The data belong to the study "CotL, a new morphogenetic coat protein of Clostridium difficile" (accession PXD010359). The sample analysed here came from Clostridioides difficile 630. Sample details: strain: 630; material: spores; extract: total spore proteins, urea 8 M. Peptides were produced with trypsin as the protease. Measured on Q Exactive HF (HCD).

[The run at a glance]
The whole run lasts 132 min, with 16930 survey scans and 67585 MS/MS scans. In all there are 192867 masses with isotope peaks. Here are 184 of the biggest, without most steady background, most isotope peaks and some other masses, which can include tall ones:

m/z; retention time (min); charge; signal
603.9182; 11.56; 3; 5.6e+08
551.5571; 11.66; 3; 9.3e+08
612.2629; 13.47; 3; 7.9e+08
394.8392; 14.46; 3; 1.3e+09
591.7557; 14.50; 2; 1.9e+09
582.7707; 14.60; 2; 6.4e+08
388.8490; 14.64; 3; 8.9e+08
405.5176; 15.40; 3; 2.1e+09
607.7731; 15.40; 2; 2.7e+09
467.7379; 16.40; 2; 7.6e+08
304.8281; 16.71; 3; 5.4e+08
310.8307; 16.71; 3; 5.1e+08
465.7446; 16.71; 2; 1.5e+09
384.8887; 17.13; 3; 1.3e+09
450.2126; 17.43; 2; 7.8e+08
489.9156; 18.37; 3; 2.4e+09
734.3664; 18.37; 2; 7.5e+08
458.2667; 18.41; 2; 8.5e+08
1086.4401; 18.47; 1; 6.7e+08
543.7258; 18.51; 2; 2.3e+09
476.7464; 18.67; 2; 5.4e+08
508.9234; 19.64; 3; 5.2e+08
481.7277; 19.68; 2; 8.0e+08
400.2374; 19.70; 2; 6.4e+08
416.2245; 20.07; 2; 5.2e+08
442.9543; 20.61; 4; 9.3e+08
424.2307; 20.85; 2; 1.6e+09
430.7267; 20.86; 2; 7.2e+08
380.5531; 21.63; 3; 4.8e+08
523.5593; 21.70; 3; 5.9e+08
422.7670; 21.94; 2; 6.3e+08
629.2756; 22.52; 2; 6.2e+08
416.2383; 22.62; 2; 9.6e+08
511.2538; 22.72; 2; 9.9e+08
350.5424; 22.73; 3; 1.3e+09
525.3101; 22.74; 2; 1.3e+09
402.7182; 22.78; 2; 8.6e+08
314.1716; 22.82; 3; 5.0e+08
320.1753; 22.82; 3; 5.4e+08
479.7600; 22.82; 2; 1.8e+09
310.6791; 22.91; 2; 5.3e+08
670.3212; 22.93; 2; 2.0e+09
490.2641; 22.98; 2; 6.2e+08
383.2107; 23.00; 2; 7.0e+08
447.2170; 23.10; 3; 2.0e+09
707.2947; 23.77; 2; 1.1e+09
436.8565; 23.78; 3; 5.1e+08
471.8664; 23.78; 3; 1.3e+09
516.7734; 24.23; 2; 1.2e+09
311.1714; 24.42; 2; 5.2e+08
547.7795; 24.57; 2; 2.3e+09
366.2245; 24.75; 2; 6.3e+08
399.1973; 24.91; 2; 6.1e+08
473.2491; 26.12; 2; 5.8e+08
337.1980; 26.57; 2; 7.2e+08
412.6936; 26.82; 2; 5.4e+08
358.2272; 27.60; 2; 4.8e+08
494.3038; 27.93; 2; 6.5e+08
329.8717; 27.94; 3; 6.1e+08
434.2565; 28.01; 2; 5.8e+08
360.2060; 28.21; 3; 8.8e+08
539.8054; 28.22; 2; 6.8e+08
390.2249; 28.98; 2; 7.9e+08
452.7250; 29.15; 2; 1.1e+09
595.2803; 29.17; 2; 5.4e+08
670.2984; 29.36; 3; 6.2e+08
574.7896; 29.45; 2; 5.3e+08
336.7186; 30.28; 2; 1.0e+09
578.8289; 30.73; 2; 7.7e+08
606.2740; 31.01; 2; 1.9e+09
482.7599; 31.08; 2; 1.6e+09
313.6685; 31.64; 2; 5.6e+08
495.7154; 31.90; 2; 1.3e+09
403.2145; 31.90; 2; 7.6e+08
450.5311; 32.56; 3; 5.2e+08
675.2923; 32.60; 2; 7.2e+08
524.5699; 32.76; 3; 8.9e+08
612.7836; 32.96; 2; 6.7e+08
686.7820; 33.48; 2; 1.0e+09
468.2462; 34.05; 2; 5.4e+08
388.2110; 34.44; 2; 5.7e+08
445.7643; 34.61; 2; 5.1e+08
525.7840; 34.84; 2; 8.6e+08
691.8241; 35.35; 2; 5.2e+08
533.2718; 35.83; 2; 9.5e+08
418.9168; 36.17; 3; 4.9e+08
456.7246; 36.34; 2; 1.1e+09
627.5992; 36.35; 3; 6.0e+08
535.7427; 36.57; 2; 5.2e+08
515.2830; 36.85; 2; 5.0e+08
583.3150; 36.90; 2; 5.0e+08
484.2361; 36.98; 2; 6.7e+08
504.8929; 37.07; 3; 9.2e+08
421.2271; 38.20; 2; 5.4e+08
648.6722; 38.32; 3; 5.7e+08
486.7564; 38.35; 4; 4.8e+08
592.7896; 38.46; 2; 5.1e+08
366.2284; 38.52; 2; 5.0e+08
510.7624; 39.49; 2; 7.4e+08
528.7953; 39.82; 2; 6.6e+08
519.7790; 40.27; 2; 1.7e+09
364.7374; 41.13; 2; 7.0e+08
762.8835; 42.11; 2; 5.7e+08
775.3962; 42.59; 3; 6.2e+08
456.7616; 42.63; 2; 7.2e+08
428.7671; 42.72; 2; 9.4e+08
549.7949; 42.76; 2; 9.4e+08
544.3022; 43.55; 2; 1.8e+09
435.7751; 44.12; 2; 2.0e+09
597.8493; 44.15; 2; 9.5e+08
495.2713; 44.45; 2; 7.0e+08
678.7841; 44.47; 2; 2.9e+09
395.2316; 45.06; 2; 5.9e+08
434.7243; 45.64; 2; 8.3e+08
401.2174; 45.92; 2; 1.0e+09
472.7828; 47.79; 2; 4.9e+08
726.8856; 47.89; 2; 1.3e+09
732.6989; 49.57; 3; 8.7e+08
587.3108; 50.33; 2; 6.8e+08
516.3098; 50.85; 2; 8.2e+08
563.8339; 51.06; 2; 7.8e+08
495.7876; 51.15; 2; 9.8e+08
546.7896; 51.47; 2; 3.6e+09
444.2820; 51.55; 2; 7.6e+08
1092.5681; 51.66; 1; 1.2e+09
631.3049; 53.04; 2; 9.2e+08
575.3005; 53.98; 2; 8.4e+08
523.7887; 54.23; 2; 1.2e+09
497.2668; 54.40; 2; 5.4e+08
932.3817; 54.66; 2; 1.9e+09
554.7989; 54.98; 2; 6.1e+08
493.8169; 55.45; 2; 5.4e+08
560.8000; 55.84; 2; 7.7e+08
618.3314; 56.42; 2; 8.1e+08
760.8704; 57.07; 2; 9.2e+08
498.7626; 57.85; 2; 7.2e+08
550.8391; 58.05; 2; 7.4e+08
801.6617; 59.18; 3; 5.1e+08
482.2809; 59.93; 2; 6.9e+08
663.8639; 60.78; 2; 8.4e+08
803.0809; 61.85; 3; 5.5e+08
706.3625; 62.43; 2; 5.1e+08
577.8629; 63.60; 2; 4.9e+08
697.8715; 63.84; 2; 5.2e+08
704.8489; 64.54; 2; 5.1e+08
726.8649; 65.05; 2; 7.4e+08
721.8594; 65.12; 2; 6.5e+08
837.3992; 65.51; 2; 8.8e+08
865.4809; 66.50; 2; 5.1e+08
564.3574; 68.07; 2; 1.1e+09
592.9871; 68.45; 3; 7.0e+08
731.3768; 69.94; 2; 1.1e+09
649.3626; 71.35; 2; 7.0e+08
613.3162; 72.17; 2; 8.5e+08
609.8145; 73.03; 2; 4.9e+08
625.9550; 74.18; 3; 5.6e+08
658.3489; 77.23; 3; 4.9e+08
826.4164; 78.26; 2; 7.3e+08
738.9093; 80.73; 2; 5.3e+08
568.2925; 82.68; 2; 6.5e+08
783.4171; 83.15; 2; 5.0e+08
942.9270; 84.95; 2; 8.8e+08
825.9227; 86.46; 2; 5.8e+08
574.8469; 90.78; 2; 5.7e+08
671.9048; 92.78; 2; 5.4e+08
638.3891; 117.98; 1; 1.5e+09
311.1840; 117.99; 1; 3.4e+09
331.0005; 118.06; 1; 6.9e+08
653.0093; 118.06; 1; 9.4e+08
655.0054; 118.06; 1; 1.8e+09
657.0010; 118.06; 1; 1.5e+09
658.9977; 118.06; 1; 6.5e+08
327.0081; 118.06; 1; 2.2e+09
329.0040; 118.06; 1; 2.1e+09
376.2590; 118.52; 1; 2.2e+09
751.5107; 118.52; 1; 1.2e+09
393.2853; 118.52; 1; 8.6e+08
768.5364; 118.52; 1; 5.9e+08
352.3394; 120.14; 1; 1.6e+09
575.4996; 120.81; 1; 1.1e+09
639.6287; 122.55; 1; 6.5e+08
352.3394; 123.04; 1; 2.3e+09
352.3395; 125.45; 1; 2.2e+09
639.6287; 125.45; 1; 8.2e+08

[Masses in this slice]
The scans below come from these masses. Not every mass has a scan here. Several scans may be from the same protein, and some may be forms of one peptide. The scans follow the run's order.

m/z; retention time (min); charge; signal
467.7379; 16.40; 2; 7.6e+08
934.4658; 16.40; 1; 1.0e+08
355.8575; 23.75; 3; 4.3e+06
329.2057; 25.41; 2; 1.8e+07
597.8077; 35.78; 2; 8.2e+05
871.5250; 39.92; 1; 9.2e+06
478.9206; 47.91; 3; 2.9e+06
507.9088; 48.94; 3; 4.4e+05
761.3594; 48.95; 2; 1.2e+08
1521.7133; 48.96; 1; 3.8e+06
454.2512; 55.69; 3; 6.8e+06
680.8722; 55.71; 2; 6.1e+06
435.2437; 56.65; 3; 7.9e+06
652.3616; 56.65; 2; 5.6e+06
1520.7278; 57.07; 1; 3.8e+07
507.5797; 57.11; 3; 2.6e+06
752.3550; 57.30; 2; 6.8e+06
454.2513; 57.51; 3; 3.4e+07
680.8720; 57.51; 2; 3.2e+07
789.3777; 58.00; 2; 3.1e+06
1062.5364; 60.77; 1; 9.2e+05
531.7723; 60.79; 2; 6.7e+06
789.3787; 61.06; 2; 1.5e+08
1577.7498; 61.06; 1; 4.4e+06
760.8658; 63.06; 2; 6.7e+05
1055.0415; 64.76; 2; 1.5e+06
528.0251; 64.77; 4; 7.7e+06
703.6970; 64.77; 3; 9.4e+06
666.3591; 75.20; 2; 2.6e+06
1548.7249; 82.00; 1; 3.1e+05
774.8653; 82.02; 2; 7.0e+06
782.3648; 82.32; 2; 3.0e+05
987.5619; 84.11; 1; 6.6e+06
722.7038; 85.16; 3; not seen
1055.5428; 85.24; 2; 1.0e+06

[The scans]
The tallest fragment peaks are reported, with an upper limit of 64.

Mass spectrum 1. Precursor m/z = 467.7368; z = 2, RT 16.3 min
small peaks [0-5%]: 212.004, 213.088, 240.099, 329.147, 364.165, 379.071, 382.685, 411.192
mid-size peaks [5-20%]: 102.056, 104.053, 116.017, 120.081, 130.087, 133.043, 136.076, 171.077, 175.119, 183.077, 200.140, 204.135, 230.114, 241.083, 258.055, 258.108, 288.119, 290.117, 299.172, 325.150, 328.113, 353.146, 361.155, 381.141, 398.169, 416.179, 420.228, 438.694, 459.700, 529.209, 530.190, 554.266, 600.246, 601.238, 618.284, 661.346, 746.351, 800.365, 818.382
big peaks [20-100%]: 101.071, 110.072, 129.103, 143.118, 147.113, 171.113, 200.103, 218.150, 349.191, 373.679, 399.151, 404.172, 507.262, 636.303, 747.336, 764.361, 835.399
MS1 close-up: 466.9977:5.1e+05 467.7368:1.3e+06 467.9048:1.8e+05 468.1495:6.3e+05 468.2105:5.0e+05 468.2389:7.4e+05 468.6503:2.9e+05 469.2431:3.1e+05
Assigned peaks: 147.11 is y1 +K; 218.15 is y2 +A; 349.19 is y3 +M; 420.23 is y4 +A; 507.26 is y5 +S; 636.30 is y6 +E; 764.36 is y7 +Q; 382.69 is y7++; 835.40 is y8 +A; 171.11 is b2 +VA; 299.17 is b3 +Q; 129.10 is y1-H2O; 130.09 is y1-NH3; 200.14 is y2-H2O; 746.35 is y7-H2O; 747.34 is y7-NH3; 373.68 is y7-H2O++; 411.19 is b4-NH3; 143.12 is a2; 200.10 is AQ internal; 230.11 is QE-CO internal; 240.10 is QE-H2O internal; 258.11 is QE internal; 288.12 is ESA internal; 290.12 is SAM internal; 329.15 is AQE internal; 361.16 is SAMA internal; 416.18 is AQES internal; 101.07 is immonium Q; 102.06 is immonium E; 104.05 is immonium M
Suggested sequence: VAQESAMAK [confident]

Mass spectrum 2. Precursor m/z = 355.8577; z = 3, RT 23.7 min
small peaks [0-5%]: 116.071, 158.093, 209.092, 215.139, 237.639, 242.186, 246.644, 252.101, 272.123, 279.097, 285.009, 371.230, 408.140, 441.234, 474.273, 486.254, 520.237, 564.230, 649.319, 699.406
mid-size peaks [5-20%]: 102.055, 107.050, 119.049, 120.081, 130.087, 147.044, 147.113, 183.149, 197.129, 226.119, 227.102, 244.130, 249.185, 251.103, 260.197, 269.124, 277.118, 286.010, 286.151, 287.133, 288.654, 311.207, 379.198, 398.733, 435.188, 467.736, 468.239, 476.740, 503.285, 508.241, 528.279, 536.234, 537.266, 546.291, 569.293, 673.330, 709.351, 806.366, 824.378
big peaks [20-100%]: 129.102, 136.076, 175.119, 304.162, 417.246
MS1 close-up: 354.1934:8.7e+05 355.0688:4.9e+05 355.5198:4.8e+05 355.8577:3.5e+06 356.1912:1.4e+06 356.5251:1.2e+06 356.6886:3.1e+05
Assigned peaks: 175.12 is y1 +R; 304.16 is y2 +E; 417.25 is y3 +I; 546.29 is y4 +E; 709.35 is y5 +Y; 824.38 is y6 +D; 476.74 is y7++ +K; 242.19 is b2 +IK; 649.32 is b5 +DYE; 158.09 is y1-NH3; 286.15 is y2-H2O; 287.13 is y2-NH3; 528.28 is y4-H2O; 806.37 is y6-H2O; 467.74 is y7-H2O++; 244.13 is KD internal; 251.10 is DY-CO internal; 279.10 is DY internal; 408.14 is DYE internal; 536.23 is KDYE internal; 102.06 is immonium E; 136.08 is immonium Y
Suggested sequence: IKDYEIER [confident]

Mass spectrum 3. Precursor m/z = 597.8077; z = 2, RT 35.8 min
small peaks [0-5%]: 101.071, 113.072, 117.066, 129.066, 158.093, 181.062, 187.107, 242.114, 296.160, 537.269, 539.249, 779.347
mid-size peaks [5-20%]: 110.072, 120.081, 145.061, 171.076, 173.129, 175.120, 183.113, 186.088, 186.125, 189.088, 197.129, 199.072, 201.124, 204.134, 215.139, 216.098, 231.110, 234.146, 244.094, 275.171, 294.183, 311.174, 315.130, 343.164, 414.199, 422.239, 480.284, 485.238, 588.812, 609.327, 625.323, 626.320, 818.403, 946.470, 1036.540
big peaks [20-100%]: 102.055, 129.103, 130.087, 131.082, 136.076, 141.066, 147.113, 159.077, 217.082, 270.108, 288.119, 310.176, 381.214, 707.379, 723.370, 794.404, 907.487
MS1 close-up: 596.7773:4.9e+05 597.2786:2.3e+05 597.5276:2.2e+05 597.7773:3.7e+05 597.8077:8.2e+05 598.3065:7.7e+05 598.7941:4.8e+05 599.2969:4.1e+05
Assigned peaks: 147.11 is y1 +K; 310.18 is y2 +Y; 381.21 is y3 +A; 480.28 is y4 +V; 609.33 is y5 +E; 723.37 is y6 +N; 794.40 is y7 +A; 907.49 is y8 +I; 1036.54 is y9 +E; 159.08 is b2 +AS; 288.12 is b3 +E; 129.10 is y1-H2O; 130.09 is y1-NH3; 296.16 is y5-H2O++; 141.07 is b2-H2O; 270.11 is b3-H2O; 131.08 is a2; 158.09 is AN-CO internal; 186.09 is AN internal; 189.09 is SE-CO internal; 199.07 is SE-H2O internal; 216.10 is NE-CO internal; 217.08 is SE internal; 244.09 is NE internal; 315.13 is ANE internal; 343.16 is NEV internal; 414.20 is ANEV internal; 102.06 is immonium E; 136.08 is immonium Y
Suggested sequence: ASEIANEVAYK [probable]

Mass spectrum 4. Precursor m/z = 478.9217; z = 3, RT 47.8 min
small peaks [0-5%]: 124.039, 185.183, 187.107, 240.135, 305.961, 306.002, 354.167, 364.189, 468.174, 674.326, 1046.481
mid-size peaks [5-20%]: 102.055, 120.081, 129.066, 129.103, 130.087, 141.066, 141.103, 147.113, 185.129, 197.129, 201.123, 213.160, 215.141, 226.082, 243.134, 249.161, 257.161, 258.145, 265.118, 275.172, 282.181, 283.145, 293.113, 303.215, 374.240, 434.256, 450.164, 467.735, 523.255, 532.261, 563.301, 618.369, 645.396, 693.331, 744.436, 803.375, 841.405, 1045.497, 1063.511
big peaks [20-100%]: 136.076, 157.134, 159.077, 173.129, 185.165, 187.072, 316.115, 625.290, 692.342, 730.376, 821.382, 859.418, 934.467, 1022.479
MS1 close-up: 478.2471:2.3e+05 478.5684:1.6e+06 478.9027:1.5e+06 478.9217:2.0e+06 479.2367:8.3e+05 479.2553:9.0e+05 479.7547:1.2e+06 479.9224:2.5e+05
Assigned peaks: 147.11 is y1 +K; 275.17 is y2 +Q; 374.24 is y3 +V; 730.38 is y7; 859.42 is y8 +E; 1022.48 is y9 +Y; 213.16 is b2 +IV; 129.10 is y1-H2O; 130.09 is y1-NH3; 257.16 is y2-H2O; 258.15 is y2-NH3; 841.41 is y8-H2O; 282.18 is b3-H2O; 185.17 is a2; 364.19 is SIY internal; 102.06 is immonium E; 136.08 is immonium Y
Suggested sequence: IVSIYEGTSE[-18.0106]VQK [unlikely] / IVSIYEGTS[-18.0106]EVQK [unlikely] / IVSIYEGT[-18.0106]SEVQK [unlikely]
Positional isomers that this scan does not fully resolve.

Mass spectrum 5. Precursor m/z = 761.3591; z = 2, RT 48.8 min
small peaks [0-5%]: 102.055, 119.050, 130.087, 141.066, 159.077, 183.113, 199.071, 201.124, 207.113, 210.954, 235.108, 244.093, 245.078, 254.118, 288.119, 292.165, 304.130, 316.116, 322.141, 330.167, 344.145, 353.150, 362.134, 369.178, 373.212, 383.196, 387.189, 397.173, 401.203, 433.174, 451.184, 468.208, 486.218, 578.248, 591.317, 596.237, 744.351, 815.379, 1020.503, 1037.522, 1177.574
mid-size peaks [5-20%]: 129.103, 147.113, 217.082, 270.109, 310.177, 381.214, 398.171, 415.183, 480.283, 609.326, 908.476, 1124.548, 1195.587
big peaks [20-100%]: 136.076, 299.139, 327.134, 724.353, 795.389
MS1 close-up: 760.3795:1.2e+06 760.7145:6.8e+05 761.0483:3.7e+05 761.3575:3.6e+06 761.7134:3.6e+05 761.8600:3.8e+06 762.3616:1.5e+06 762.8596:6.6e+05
Against scan 3, the neutral mass is about 327.10 Da heavier. The peaks in common include that scan's y1, y2, y3, y4 and y5.
Assigned peaks: 147.11 is y1 +K; 310.18 is y2 +Y; 381.21 is y3 +A; 480.28 is y4 +V; 609.33 is y5 +E; 724.35 is y6 +N[+0.9840]; 795.39 is y7 +A; 908.48 is y8 +I; 1037.52 is y9 +E; 1124.55 is y10 +S; 1195.59 is y11 +A; 327.13 is b2 +YY; 398.17 is b3 +A; 129.10 is y1-H2O; 130.09 is y1-NH3; 292.17 is y2-H2O; 591.32 is y5-H2O; 1177.57 is y11-H2O; 596.24 is b5-H2O; 299.14 is a2; 141.07 is AS-H2O internal; 159.08 is AS internal; 199.07 is SE-H2O internal; 207.11 is YA-CO internal; 217.08 is SE internal; 235.11 is YA internal; 245.08 is N[+0.9840]E internal; 270.11 is ASE-H2O internal; 288.12 is ASE internal; 304.13 is YAS-H2O internal; 316.12 is AN[+0.9840]E internal; 322.14 is YAS internal; 330.17 is SEI internal; 344.15 is N[+0.9840]EV internal; 401.20 is ASEI internal; 415.18 is AN[+0.9840]EV internal; 451.18 is YASE internal; 102.06 is immonium E; 136.08 is immonium Y
Suggested sequence: YYASEIAN[+0.9840]EVAYK [confident]

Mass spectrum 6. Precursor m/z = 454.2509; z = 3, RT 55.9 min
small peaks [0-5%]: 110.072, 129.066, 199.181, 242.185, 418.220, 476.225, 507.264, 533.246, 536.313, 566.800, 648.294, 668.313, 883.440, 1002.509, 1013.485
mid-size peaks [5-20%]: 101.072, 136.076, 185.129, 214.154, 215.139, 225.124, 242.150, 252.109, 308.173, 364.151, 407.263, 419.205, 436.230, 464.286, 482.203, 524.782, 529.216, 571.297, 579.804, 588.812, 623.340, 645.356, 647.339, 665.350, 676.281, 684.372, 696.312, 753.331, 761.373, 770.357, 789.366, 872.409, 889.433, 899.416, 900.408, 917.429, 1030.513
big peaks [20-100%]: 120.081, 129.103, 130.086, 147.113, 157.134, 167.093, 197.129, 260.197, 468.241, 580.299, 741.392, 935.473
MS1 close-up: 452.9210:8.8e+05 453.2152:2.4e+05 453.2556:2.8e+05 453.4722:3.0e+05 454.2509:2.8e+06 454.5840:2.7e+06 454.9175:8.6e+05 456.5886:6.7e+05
Assigned peaks: 147.11 is y1 +K; 260.20 is y2 +I; 407.26 is y3 +F; 464.29 is y4 +G; 684.37 is y6 +GY; 741.39 is y7 +G; 935.47 is y8 +H[+57.0215]; 468.24 is y8++; 524.78 is y9++ +L; 588.81 is y10++ +Q; 645.36 is y11++ +L; 185.13 is b2 +AL; 129.10 is y1-H2O; 130.09 is y1-NH3; 242.19 is y2-H2O; 580.30 is y10-NH3++; 157.13 is a2; 214.15 is LQ-CO internal; 242.15 is LQ internal; 252.11 is H[+57.0215]G internal; 308.17 is LH[+57.0215] internal; 436.23 is QLH[+57.0215] internal; 101.07 is immonium Q; 110.07 is immonium H; 120.08 is immonium F; 136.08 is immonium Y
Suggested sequence: ALQLH[+57.0215]GGYGFIK [likely]

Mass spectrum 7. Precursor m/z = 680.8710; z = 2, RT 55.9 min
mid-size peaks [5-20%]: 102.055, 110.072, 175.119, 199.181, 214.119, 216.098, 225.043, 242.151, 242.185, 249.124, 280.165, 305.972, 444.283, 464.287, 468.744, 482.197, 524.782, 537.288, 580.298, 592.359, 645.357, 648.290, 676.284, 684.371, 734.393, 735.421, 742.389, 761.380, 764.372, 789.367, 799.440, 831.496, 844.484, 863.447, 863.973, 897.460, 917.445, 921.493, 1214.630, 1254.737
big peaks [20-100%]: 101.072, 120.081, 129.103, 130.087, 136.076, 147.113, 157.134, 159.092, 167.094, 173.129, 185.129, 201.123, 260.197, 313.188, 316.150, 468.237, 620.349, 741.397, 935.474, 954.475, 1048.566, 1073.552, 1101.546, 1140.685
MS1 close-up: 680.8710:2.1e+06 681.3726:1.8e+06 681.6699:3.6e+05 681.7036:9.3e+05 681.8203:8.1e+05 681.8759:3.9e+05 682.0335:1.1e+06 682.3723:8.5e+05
Assigned peaks: 147.11 is y1 +K; 260.20 is y2 +I; 464.29 is y4 +GF; 684.37 is y6 +GY; 741.40 is y7 +G; 935.47 is y8 +H[+57.0215]; 468.24 is y8++; 1048.57 is y9 +L; 524.78 is y9++; 645.36 is y11++ +LQ; 185.13 is b2 +AL; 313.19 is b3 +Q; 620.35 is b5 +LH[+57.0215]; 734.39 is b7 +GG; 897.46 is b8 +Y; 954.48 is b9 +G; 1101.55 is b10 +F; 1214.63 is b11 +I; 129.10 is y1-H2O; 130.09 is y1-NH3; 242.19 is y2-H2O; 580.30 is y10-NH3++; 468.74 is b9-H2O++; 157.13 is a2; 592.36 is a5; 1073.55 is a10; 242.15 is LQ internal; 101.07 is immonium Q; 110.07 is immonium H; 120.08 is immonium F; 136.08 is immonium Y
Suggested sequence: ALQLH[+57.0215]GGYGFIK [probable]

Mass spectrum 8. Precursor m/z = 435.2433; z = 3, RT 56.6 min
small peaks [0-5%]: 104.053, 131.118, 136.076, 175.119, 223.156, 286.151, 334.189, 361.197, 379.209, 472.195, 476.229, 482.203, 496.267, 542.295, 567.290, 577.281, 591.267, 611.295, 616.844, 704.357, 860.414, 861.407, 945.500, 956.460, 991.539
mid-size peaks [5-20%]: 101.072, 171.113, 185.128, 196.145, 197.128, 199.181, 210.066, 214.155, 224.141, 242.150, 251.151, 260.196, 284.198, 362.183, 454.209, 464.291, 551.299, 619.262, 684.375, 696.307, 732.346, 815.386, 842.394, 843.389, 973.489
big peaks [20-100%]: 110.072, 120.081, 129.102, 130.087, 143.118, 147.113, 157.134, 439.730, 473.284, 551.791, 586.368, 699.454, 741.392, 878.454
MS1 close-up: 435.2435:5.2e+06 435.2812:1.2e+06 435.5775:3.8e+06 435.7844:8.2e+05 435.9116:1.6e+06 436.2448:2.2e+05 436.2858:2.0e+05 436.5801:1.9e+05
Relative to scan 7, this peptide measures about 57.02 Da lighter. The peaks in common include that scan's b2, y1, y2, y4, y6 and y7. Moved by the same mass, divided by the ion's charge: that scan's y8 to 878.45, y8++ to 439.73, y9 to 991.54, y9++ to 496.27, y11++ to 616.84.
Assigned peaks: 147.11 is y1 +K; 260.20 is y2 +I; 464.29 is y4 +GF; 684.38 is y6 +GY; 741.39 is y7 +G; 878.45 is y8 +H; 439.73 is y8++; 991.54 is y9 +L; 496.27 is y9++; 616.84 is y11++ +LQ; 185.13 is b2 +AL; 129.10 is y1-H2O; 130.09 is y1-NH3; 551.79 is y10-NH3++; 157.13 is a2; 214.16 is LQ-CO internal; 223.16 is LH-CO internal; 242.15 is LQ internal; 251.15 is LH internal; 379.21 is QLH internal; 101.07 is immonium Q; 110.07 is immonium H; 120.08 is immonium F; 136.08 is immonium Y
Suggested sequence: ALQLHGGYGFIK [confident]
Likely also present: GIIIGIQR/2 at m/z 435.28, with 171.11 is b2; 175.12 is y1; 284.20 is b3; 473.28 is y4; 586.37 is y5; 699.45 is y6

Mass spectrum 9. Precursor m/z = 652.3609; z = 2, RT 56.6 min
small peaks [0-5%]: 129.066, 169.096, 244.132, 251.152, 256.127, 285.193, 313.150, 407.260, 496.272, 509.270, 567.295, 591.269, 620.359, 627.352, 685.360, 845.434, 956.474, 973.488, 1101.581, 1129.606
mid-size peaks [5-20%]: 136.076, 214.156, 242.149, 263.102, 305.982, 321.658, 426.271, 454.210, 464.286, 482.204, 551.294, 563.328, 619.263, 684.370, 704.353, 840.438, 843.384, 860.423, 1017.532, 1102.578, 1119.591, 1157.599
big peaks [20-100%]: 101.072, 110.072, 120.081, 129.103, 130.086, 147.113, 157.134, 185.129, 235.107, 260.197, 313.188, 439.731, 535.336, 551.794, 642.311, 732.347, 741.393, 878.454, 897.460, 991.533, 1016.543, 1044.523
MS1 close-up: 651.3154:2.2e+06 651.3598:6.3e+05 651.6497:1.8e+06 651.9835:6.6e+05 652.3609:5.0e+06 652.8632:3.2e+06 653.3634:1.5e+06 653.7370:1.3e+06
Same neutral mass as scan 8, at another charge and at about the same time. Recurring here: scan 8's y2, y4, y6, y7, y8, y8++, y9 and y9++.
Assigned peaks: 147.11 is y1 +K; 260.20 is y2 +I; 407.26 is y3 +F; 464.29 is y4 +G; 627.35 is y5 +Y; 684.37 is y6 +G; 741.39 is y7 +G; 878.45 is y8 +H; 439.73 is y8++; 991.53 is y9 +L; 496.27 is y9++; 1119.59 is y10 +Q; 185.13 is b2 +AL; 313.19 is b3 +Q; 426.27 is b4 +L; 563.33 is b5 +H; 620.36 is b6 +G; 840.44 is b8 +GY; 897.46 is b9 +G; 1044.52 is b10 +F; 1157.60 is b11 +I; 129.10 is y1-H2O; 130.09 is y1-NH3; 1102.58 is y10-NH3; 551.79 is y10-NH3++; 157.13 is a2; 285.19 is a3; 535.34 is a5; 214.16 is LQ-CO internal; 242.15 is LQ internal; 251.15 is LH internal; 101.07 is immonium Q; 110.07 is immonium H; 120.08 is immonium F; 136.08 is immonium Y
Suggested sequence: ALQLHGGYGFIK [confident]

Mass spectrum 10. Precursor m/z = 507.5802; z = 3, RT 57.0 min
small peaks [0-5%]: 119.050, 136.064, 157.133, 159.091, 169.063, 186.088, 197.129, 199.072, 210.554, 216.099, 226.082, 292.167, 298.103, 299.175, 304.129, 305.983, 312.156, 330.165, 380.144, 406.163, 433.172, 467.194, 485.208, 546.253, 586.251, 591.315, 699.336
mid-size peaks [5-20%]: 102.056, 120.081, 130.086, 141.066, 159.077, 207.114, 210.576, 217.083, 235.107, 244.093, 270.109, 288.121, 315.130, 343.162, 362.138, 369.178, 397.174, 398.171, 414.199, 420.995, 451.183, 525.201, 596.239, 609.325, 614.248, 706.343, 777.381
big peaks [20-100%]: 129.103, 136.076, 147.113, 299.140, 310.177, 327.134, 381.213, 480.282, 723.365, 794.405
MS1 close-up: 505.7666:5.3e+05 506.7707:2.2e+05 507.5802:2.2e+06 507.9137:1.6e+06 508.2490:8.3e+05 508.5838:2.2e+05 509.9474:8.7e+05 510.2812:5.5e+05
Compared with scan 5, the neutral mass is about 0.98 Da lighter. Shared peaks include that scan's b2, b3, y1, y2, y3, y4 and y5. Shifted by that mass: that scan's y6 to 723.37, y7 to 794.41.
Assigned peaks: 147.11 is y1 +K; 310.18 is y2 +Y; 381.21 is y3 +A; 480.28 is y4 +V; 609.33 is y5 +E; 723.37 is y6 +N; 794.41 is y7 +A; 327.13 is b2 +YY; 398.17 is b3 +A; 485.21 is b4 +S; 614.25 is b5 +E; 129.10 is y1-H2O; 130.09 is y1-NH3; 292.17 is y2-H2O; 591.32 is y5-H2O; 706.34 is y6-NH3; 777.38 is y7-NH3; 467.19 is b4-H2O; 596.24 is b5-H2O; 299.14 is a2; 586.25 is a5; 141.07 is AS-H2O internal; 159.08 is AS internal; 186.09 is AN internal; 199.07 is SE-H2O internal; 207.11 is YA-CO internal; 216.10 is NE-CO internal; 217.08 is SE internal; 226.08 is NE-H2O internal; 235.11 is YA internal; 244.09 is NE internal; 270.11 is ASE-H2O internal; 288.12 is ASE internal; 312.16 is SEI-H2O internal; 315.13 is ANE internal; 330.17 is SEI internal; 343.16 is NEV internal; 414.20 is ANEV internal; 451.18 is YASE internal; 102.06 is immonium E; 136.08 is immonium Y
Suggested sequence: YYASEIANEVAYK [confident]

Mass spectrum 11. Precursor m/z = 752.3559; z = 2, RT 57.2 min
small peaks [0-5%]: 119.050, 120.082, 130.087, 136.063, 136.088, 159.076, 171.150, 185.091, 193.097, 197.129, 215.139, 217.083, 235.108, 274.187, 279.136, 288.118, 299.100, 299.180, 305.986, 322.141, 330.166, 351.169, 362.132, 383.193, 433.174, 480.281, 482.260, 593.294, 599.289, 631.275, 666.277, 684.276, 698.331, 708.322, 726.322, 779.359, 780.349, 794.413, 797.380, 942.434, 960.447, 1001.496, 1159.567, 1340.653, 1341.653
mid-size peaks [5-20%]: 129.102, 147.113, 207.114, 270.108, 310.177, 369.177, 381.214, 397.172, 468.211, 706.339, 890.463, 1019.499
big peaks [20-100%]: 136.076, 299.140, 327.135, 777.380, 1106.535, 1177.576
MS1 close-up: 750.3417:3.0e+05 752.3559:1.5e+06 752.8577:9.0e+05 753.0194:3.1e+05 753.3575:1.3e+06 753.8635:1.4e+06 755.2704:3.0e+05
Relative to scan 10, this peptide measures about 17.02 Da lighter. Shared peaks include scan 10's b2, y1, y2, y3 and y4. Moved by the same mass: that scan's y6 to 706.34, y7 to 777.38.
Assigned peaks: 147.11 is y1 +K; 310.18 is y2 +Y; 381.21 is y3 +A; 480.28 is y4 +V; 706.34 is y6 +N[-17.0265]E; 777.38 is y7 +A; 890.46 is y8 +I; 1019.50 is y9 +E; 1106.54 is y10 +S; 1177.58 is y11 +A; 327.14 is b2 +YY; 129.10 is y1-H2O; 130.09 is y1-NH3; 1001.50 is y9-H2O; 1159.57 is y11-H2O; 299.14 is a2; 159.08 is AS internal; 207.11 is YA-CO internal; 217.08 is SE internal; 235.11 is YA internal; 270.11 is ASE-H2O internal; 288.12 is ASE internal; 322.14 is YAS internal; 330.17 is SEI internal; 397.17 is AN[-17.0265]EV internal; 136.08 is immonium Y
Suggested sequence: YYASEIAN[-17.0265]EVAYK [likely]

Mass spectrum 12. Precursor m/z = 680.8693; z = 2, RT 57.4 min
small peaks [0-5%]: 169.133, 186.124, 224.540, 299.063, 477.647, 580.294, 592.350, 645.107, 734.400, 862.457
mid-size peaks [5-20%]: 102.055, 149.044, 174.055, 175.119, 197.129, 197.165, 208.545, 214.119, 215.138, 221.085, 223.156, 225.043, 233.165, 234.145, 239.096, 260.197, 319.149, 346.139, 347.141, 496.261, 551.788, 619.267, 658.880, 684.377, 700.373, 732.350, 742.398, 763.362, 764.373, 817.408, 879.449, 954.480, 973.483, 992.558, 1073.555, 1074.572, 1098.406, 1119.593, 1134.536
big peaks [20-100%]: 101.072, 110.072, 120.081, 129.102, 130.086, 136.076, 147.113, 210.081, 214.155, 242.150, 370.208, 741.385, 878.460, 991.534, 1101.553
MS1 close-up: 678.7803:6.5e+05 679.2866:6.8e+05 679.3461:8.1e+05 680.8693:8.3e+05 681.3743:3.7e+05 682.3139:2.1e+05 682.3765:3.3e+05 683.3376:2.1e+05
The same precursor as scan 7. A modification may sit on another residue here, which would move the fragments between the two sites. Recurring here: scan 7's b7, b9, b10, y1, y2, y6 and y7.
Assigned peaks: 147.11 is y1 +K; 260.20 is y2 +I; 684.38 is y6; 741.39 is y7 +G; 878.46 is y8 +H; 991.53 is y9 +L; 1119.59 is y10 +Q; 242.15 is b2 +[+57.0215]-AL; 370.21 is b3 +Q; 734.40 is b7; 954.48 is b9 +YG; 1101.55 is b10 +F; 129.10 is y1-H2O; 130.09 is y1-NH3; 551.79 is y10-NH3++; 879.45 is b8-H2O; 101.07 is a1; 214.16 is a2; 1073.56 is a10; 110.07 is immonium H; 120.08 is immonium F; 136.08 is immonium Y
Suggested sequence: [+57.0215]-ALQLHGGYGFIK [likely]

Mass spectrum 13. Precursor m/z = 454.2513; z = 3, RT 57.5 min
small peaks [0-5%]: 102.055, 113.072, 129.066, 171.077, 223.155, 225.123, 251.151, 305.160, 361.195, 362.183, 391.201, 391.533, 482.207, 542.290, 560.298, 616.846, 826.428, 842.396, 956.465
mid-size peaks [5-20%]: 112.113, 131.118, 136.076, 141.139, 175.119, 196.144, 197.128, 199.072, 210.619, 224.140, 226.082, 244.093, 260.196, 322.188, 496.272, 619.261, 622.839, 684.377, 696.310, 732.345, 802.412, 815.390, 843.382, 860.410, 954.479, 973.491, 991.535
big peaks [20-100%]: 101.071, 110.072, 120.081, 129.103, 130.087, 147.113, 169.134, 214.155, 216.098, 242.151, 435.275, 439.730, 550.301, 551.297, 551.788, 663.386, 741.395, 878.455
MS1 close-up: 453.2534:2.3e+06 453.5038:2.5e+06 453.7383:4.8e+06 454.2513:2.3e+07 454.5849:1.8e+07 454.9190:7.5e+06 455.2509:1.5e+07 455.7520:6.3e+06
Same neutral mass as scan 7, at another charge, but 2 min later. A modification may sit on another residue here, which would move the fragments between the two sites. Shared peaks include scan 7's b9, y1, y2, y6 and y7.
Assigned peaks: 147.11 is y1 +K; 260.20 is y2 +I; 684.38 is y6; 741.40 is y7 +G; 878.46 is y8 +H; 439.73 is y8++; 991.54 is y9 +L; 496.27 is y9++; 560.30 is y10++ +Q; 616.85 is y11++ +L; 129.07 is b1 +[+57.0215]-A; 242.15 is b2 +L; 954.48 is b9; 129.10 is y1-H2O; 130.09 is y1-NH3; 551.79 is y10-NH3++; 224.14 is b2-H2O; 101.07 is a1; 214.16 is a2; 223.16 is LH-CO internal; 251.15 is LH internal; 110.07 is immonium H; 120.08 is immonium F; 136.08 is immonium Y
Suggested sequence: [+57.0215]-ALQLHGGYGFIK [likely]

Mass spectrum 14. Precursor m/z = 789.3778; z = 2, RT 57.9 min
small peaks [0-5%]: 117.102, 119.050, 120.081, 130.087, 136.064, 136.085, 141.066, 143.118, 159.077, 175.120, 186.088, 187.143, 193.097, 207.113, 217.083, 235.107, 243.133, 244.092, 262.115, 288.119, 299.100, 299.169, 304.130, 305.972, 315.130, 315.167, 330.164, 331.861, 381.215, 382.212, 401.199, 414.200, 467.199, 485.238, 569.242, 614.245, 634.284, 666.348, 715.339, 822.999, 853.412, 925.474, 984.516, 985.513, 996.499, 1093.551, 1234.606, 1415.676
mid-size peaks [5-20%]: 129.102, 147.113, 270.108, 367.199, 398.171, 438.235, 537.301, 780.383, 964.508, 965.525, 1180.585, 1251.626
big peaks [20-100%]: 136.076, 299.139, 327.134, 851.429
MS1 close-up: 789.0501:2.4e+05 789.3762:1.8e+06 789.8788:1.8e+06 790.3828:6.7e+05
Assigned peaks: no ion series assigned
Suggested sequence: no reliable match

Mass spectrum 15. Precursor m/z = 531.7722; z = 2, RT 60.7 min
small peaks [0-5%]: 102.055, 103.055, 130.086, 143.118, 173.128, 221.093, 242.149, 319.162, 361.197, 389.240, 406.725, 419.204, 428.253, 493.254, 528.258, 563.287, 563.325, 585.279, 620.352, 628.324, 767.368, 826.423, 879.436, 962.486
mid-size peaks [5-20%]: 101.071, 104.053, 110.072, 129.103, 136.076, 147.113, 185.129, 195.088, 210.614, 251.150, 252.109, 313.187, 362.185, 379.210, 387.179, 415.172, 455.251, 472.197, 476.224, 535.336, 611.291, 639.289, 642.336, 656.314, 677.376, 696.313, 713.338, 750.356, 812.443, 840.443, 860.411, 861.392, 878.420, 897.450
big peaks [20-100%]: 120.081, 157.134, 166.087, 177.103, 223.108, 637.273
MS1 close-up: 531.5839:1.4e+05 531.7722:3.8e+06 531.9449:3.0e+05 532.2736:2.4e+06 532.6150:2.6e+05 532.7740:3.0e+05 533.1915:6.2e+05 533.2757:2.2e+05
Compared with scan 9, the neutral mass is about 241.18 Da lighter. Shared peaks include scan 9's b2, b3, b5, b6, b8 and b9. Moved by the same mass: scan 9's y3 to 166.09 (y1 here), y4 to 223.11 (y2 here), y8 to 637.27 (y6 here), y9 to 750.36 (y7 here), y10 to 878.42 (y8 here).
Assigned peaks: 166.09 is y1 +F; 223.11 is y2 +G; 637.27 is y6; 750.36 is y7 +L; 878.42 is y8 +Q; 185.13 is b2 +AL; 313.19 is b3 +Q; 563.33 is b5 +LH; 620.35 is b6 +G; 677.38 is b7 +G; 840.44 is b8 +Y; 897.45 is b9 +G; 861.39 is y8-NH3; 879.44 is b9-H2O; 157.13 is a2; 535.34 is a5; 812.44 is a8; 195.09 is HG internal; 221.09 is GY internal; 242.15 is LQ internal; 251.15 is LH internal; 252.11 is HGG internal; 379.21 is QLH internal; 415.17 is HGGY internal; 101.07 is immonium Q; 110.07 is immonium H; 120.08 is immonium F; 136.08 is immonium Y
Suggested sequence: ALQLHGGYGF [confident]

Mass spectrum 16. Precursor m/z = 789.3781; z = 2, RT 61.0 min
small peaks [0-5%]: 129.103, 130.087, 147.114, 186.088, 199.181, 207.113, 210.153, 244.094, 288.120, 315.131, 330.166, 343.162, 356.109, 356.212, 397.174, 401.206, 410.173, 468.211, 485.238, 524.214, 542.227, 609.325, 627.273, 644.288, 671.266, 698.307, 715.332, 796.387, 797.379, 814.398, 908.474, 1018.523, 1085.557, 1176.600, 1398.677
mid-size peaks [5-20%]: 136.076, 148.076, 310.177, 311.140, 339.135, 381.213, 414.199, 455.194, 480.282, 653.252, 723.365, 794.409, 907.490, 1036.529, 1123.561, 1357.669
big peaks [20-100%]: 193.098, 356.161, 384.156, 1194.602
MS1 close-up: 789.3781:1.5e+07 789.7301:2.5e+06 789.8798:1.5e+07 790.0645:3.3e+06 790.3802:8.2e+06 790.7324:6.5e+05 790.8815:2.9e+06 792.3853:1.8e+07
Relative to scan 10, this peptide measures about 57.02 Da heavier. Recurring here: scan 10's y1, y2, y3, y4, y5, y6 and y7. Moved by the same mass: that scan's b2 to 384.16, b3 to 455.19, b4 to 542.23, b5 to 671.27.
Assigned peaks: 147.11 is y1 +K; 310.18 is y2 +Y; 381.21 is y3 +A; 480.28 is y4 +V; 609.33 is y5 +E; 723.37 is y6 +N; 794.41 is y7 +A; 907.49 is y8 +I; 1036.53 is y9 +E; 1123.56 is y10 +S; 1194.60 is y11 +A; 1357.67 is y12 +Y; 384.16 is b2 +[+57.0215]-YY; 455.19 is b3 +A; 542.23 is b4 +S; 671.27 is b5 +E; 129.10 is y1-H2O; 130.09 is y1-NH3; 1018.52 is y9-H2O; 1176.60 is y11-H2O; 524.21 is b4-H2O; 653.25 is b5-H2O; 193.10 is a1; 356.16 is a2; 186.09 is AN internal; 244.09 is NE internal; 288.12 is ASE internal; 315.13 is ANE internal; 330.17 is SEI internal; 343.16 is NEV internal; 401.21 is ASEI internal; 414.20 is ANEV internal; 136.08 is immonium Y
Suggested sequence: [+57.0215]-YYASEIANEVAYK [probable]

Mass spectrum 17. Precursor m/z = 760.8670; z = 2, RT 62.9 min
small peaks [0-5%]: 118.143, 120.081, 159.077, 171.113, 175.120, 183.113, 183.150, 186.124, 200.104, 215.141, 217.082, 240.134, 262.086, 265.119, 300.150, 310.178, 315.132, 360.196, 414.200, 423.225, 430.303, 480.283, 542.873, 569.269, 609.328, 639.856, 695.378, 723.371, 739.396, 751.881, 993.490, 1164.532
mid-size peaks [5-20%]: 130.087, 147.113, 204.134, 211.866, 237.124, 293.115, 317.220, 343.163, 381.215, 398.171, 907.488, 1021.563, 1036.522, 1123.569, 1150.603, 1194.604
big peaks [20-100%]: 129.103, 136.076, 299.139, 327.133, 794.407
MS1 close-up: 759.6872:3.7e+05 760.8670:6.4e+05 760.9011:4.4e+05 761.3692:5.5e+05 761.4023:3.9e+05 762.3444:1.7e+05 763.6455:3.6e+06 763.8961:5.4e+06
Same neutral mass as scan 10, at another charge, but 6 min later. Shared peaks include that scan's b3, y1, y2, y3, y4, y5, y6 and y7.
Assigned peaks: 147.11 is y1 +K; 310.18 is y2 +Y; 381.22 is y3 +A; 480.28 is y4 +V; 609.33 is y5 +E; 723.37 is y6 +N; 794.41 is y7 +A; 907.49 is y8 +I; 1036.52 is y9 +E; 1123.57 is y10 +S; 1194.60 is y11 +A; 327.13 is b2 +YY; 398.17 is b3 +A; 129.10 is y1-H2O; 130.09 is y1-NH3; 299.14 is a2; 159.08 is AS internal; 171.11 is VA internal; 217.08 is SE internal; 315.13 is ANE internal; 343.16 is NEV internal; 414.20 is ANEV internal; 136.08 is immonium Y
Suggested sequence: YYASEIANEVAYK [confident]

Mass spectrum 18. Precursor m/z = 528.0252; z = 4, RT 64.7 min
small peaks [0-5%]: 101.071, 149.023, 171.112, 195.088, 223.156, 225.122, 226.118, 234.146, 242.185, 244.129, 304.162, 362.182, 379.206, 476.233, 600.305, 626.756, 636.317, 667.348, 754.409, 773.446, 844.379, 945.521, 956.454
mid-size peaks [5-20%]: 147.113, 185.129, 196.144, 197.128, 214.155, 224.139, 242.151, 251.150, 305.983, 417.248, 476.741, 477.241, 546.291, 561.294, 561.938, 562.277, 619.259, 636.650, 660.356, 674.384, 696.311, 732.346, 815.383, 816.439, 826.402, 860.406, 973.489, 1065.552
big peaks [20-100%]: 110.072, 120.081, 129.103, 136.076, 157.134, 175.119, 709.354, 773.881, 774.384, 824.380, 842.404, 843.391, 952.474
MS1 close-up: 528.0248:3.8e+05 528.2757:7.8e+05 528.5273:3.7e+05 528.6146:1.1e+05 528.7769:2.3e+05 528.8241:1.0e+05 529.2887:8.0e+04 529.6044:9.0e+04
Relative to scan 8, the neutral mass is about 805.36 Da heavier. Recurring here: scan 8's b2. Shifted by that mass, divided by the ion's charge: scan 8's y1 to 952.47 (y7 here), y2 to 1065.55 (y8 here), y8++ to 842.40 (y14++ here).
Assigned peaks: 175.12 is y1 +R; 304.16 is y2 +E; 417.25 is y3 +I; 546.29 is y4 +E; 709.35 is y5 +Y; 824.38 is y6 +D; 952.47 is y7 +K; 476.74 is y7++; 1065.55 is y8 +I; 773.88 is y13++; 842.40 is y14++ +H; 561.94 is y14+++; 185.13 is b2 +AL; 157.13 is a2; 195.09 is HG internal; 214.16 is LQ-CO internal; 223.16 is LH-CO internal; 242.15 is LQ internal; 242.19 is IK internal; 244.13 is KD internal; 251.15 is LH internal; 379.21 is QLH internal; 101.07 is immonium Q; 110.07 is immonium H; 120.08 is immonium F; 136.08 is immonium Y; 477.24 is y7++ isotope; 562.28 is y14+++ isotope; 774.38 is y13++ isotope
Suggested sequence: ALQLHGGYGFIKDYEIER [confident]

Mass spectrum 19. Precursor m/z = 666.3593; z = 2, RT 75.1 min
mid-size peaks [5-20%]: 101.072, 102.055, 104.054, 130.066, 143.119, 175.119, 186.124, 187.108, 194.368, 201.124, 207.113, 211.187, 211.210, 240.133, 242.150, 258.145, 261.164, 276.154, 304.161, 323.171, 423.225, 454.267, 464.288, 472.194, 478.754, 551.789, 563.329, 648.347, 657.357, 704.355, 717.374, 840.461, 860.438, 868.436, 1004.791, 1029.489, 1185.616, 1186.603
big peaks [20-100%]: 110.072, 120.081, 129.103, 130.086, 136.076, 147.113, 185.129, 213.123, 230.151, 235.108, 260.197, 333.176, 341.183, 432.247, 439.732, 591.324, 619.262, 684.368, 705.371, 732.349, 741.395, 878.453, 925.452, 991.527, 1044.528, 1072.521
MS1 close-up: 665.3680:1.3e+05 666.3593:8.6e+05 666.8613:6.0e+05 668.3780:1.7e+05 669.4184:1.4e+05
Relative to scan 8, this peptide measures about 28.00 Da heavier. The peaks in common include scan 8's y1, y2, y4, y6, y7, y8, y8++ and y9. Moved by the same mass: that scan's b2 to 213.12.
Assigned peaks: 147.11 is y1 +K; 260.20 is y2 +I; 464.29 is y4 +GF; 684.37 is y6 +GY; 741.40 is y7 +G; 878.45 is y8 +H; 439.73 is y8++; 991.53 is y9 +L; 213.12 is b2 +[+27.9949]-AL; 341.18 is b3 +Q; 454.27 is b4 +L; 591.32 is b5 +H; 648.35 is b6 +G; 705.37 is b7 +G; 868.44 is b8 +Y; 925.45 is b9 +G; 1072.52 is b10 +F; 1185.62 is b11 +I; 129.10 is y1-H2O; 130.09 is y1-NH3; 551.79 is y10-NH3++; 323.17 is b3-H2O; 185.13 is a2; 563.33 is a5; 1044.53 is a10; 657.36 is precursor-H2O++; 242.15 is LQ internal; 101.07 is immonium Q; 110.07 is immonium H; 120.08 is immonium F; 136.08 is immonium Y
Suggested sequence: [+27.9949]-ALQLHGGYGFIK [likely]

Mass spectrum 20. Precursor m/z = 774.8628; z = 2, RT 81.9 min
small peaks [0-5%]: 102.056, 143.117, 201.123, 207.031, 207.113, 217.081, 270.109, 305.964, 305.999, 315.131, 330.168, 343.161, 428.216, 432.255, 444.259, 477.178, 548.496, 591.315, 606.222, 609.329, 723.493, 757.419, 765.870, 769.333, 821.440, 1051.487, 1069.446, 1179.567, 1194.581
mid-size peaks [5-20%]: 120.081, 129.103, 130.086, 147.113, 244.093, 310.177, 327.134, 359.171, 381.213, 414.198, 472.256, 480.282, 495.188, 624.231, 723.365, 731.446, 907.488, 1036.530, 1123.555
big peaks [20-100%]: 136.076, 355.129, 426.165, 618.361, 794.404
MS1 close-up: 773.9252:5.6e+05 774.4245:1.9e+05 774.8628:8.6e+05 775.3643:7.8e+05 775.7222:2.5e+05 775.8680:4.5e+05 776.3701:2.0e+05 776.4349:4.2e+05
Relative to scan 17, the neutral mass is about 27.99 Da heavier. Recurring here: that scan's y3, y4, y5, y6, y7, y8, y9 and y10. Shifted by that mass: that scan's b2 to 355.13, b3 to 426.17.
Assigned peaks: 147.11 is y1 +K; 310.18 is y2 +Y; 381.21 is y3 +A; 480.28 is y4 +V; 609.33 is y5 +E; 723.37 is y6 +N; 794.40 is y7 +A; 907.49 is y8 +I; 1036.53 is y9 +E; 1123.56 is y10 +S; 355.13 is b2 +[+27.9949]-YY; 426.17 is b3 +A; 1069.45 is b9; 129.10 is y1-H2O; 130.09 is y1-NH3; 591.32 is y5-H2O; 495.19 is b4-H2O; 624.23 is b5-H2O; 327.13 is a2; 217.08 is SE internal; 244.09 is NE internal; 315.13 is ANE internal; 330.17 is SEI internal; 343.16 is NEV internal; 414.20 is ANEV internal; 428.22 is EIAN internal; 102.06 is immonium E; 136.08 is immonium Y
Suggested sequence: [+27.9949]-YYASEIANEVAYK [probable]

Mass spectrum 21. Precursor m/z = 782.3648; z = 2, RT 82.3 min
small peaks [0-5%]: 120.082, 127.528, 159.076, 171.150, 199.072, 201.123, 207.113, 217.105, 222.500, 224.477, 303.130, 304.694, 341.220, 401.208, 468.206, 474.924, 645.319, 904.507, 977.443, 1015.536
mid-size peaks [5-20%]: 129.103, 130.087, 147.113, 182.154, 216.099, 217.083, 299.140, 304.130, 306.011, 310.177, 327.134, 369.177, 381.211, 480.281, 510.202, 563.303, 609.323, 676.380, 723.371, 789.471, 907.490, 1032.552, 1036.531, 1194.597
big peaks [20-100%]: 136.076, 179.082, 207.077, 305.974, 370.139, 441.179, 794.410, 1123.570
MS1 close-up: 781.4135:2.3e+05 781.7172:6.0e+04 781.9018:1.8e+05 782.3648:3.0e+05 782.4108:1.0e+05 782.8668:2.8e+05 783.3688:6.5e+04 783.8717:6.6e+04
Compared with scan 16, this peptide measures about 14.03 Da lighter. Shared peaks include that scan's y4, y5, y6, y7, y8, y9, y10 and y11. Moved by the same mass: scan 16's b2 to 370.14.
Assigned peaks: 147.11 is y1 +K; 310.18 is y2 +Y; 381.21 is y3 +A; 480.28 is y4 +V; 609.32 is y5 +E; 723.37 is y6 +N; 794.41 is y7 +A; 907.49 is y8 +I; 1036.53 is y9 +E; 1123.57 is y10 +S; 1194.60 is y11 +A; 207.08 is b1 +[+43.0058]-Y; 370.14 is b2 +Y; 441.18 is b3 +A; 129.10 is y1-H2O; 130.09 is y1-NH3; 510.20 is b4-H2O; 179.08 is a1; 159.08 is AS internal; 199.07 is SE-H2O internal; 217.08 is SE internal; 136.08 is immonium Y
Suggested sequence: [+43.0058]-YYASEIANEVAYK [probable]

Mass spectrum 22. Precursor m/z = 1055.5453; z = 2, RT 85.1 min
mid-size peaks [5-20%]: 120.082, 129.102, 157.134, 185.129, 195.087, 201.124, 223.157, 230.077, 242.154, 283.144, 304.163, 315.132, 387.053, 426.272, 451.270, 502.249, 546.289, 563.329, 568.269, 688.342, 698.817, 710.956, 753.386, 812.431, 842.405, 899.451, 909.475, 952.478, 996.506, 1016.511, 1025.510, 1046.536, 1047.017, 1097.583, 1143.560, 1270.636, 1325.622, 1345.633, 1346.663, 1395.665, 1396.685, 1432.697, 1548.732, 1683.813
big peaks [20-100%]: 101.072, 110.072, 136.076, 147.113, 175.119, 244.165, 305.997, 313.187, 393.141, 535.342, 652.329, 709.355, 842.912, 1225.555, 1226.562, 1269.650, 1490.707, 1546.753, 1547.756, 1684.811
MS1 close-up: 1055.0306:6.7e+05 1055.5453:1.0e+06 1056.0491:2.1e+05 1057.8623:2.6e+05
Assigned peaks: 175.12 is y1 +R; 304.16 is y2 +E; 546.29 is y4 +EI; 709.36 is y5 +Y; 952.48 is y7 +KD; 1269.65 is y10 +GFI; 1432.70 is y11 +Y; 1546.75 is y13 +GG; 1683.81 is y14 +H; 842.41 is y14++; 185.13 is b2 +AL; 313.19 is b3 +Q; 426.27 is b4 +L; 563.33 is b5 +H; 157.13 is a2; 1046.54 is precursor-NH3++; 101.07 is immonium Q; 110.07 is immonium H; 120.08 is immonium F; 136.08 is immonium Y; 842.91 is y14++ isotope; 1547.76 is y13 isotope; 1684.81 is y14 isotope
Suggested sequence: ALQLHGGYGFIKDYEIER at M+1 [confident]

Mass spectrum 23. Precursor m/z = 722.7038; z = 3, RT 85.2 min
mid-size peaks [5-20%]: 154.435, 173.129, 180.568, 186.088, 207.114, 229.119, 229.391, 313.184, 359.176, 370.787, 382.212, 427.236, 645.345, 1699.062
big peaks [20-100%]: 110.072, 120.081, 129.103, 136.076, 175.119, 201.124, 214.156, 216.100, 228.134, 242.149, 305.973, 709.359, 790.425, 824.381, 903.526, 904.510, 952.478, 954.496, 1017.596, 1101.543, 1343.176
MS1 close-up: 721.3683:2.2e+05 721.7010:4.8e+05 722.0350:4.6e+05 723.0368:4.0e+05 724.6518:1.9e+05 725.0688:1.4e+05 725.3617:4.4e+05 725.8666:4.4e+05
Assigned peaks: 175.12 is y1 +R; 709.36 is y5; 824.38 is y6 +D; 952.48 is y7 +K; 242.15 is b2 +[+57.0215]-AL; 954.50 is b9; 1101.54 is b10 +F; 214.16 is a2; 110.07 is immonium H; 120.08 is immonium F; 136.08 is immonium Y
Suggested sequence: [+57.0215]-ALQLHGGYGFIKDYEIER [unlikely] / ALQLH[+57.0215]GGYGFIKDYEIER [unlikely]
Positional isomers that this scan does not fully resolve.

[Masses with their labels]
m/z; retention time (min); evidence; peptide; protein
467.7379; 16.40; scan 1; VAQESAMAK; acdB
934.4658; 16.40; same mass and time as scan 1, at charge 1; VAQESAMAK; acdB
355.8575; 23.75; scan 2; IKDYEIER; acdB
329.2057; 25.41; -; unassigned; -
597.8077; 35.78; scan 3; ASEIANEVAYK; acdB
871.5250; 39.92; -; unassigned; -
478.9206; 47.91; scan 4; IVSIYEGTSE[-18.0106]VQK (site uncertain); acdB
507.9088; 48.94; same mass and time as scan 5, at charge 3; YYASEIAN[+0.9840]EVAYK; acdB
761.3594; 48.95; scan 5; YYASEIAN[+0.9840]EVAYK; acdB
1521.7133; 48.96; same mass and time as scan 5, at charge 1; YYASEIAN[+0.9840]EVAYK; acdB
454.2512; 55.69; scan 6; ALQLH[+57.0215]GGYGFIK (uncertain); acdB, if the peptide is right
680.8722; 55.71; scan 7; ALQLH[+57.0215]GGYGFIK; acdB
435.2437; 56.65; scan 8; ALQLHGGYGFIK; acdB
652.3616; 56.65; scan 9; ALQLHGGYGFIK; acdB
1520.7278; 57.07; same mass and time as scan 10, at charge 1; YYASEIANEVAYK; acdB
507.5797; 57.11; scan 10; YYASEIANEVAYK; acdB
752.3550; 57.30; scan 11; YYASEIAN[-17.0265]EVAYK (uncertain); acdB, if the peptide is right
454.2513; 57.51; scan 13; [+57.0215]-ALQLHGGYGFIK (uncertain); acdB, if the peptide is right
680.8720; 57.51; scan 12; [+57.0215]-ALQLHGGYGFIK (uncertain); acdB, if the peptide is right
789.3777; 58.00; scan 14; unassigned; -
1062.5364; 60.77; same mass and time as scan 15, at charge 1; ALQLHGGYGF; acdB
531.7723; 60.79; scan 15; ALQLHGGYGF; acdB
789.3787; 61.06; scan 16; [+57.0215]-YYASEIANEVAYK; acdB
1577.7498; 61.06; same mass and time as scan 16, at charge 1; [+57.0215]-YYASEIANEVAYK; acdB
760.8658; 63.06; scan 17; YYASEIANEVAYK; acdB
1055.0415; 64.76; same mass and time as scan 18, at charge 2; ALQLHGGYGFIKDYEIER; acdB
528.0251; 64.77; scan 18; ALQLHGGYGFIKDYEIER; acdB
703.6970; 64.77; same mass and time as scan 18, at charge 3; ALQLHGGYGFIKDYEIER; acdB
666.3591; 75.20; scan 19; [+27.9949]-ALQLHGGYGFIK (uncertain); acdB, if the peptide is right
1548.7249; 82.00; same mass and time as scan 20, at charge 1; [+27.9949]-YYASEIANEVAYK; acdB
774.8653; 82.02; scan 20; [+27.9949]-YYASEIANEVAYK; acdB
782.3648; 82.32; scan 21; [+43.0058]-YYASEIANEVAYK; acdB
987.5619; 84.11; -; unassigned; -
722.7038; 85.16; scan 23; [+57.0215]-ALQLHGGYGFIKDYEIER (only a guess); acdB, if the peptide is right
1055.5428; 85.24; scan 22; ALQLHGGYGFIKDYEIER at M+1; acdB

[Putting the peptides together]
- Scans 1, 2, 3, 4, 5, 7, 8, 9, 10, 15, 16, 17, 18, 20, 21 and 22: 8 peptides of Acyl-CoA dehydrogenase, short-chain specific (acdB, Q188I5). These scans cover residues 310-349 and 356-368 of its 377 residues. Scans 6, 11, 12, 13, 19 and 23 may belong here too.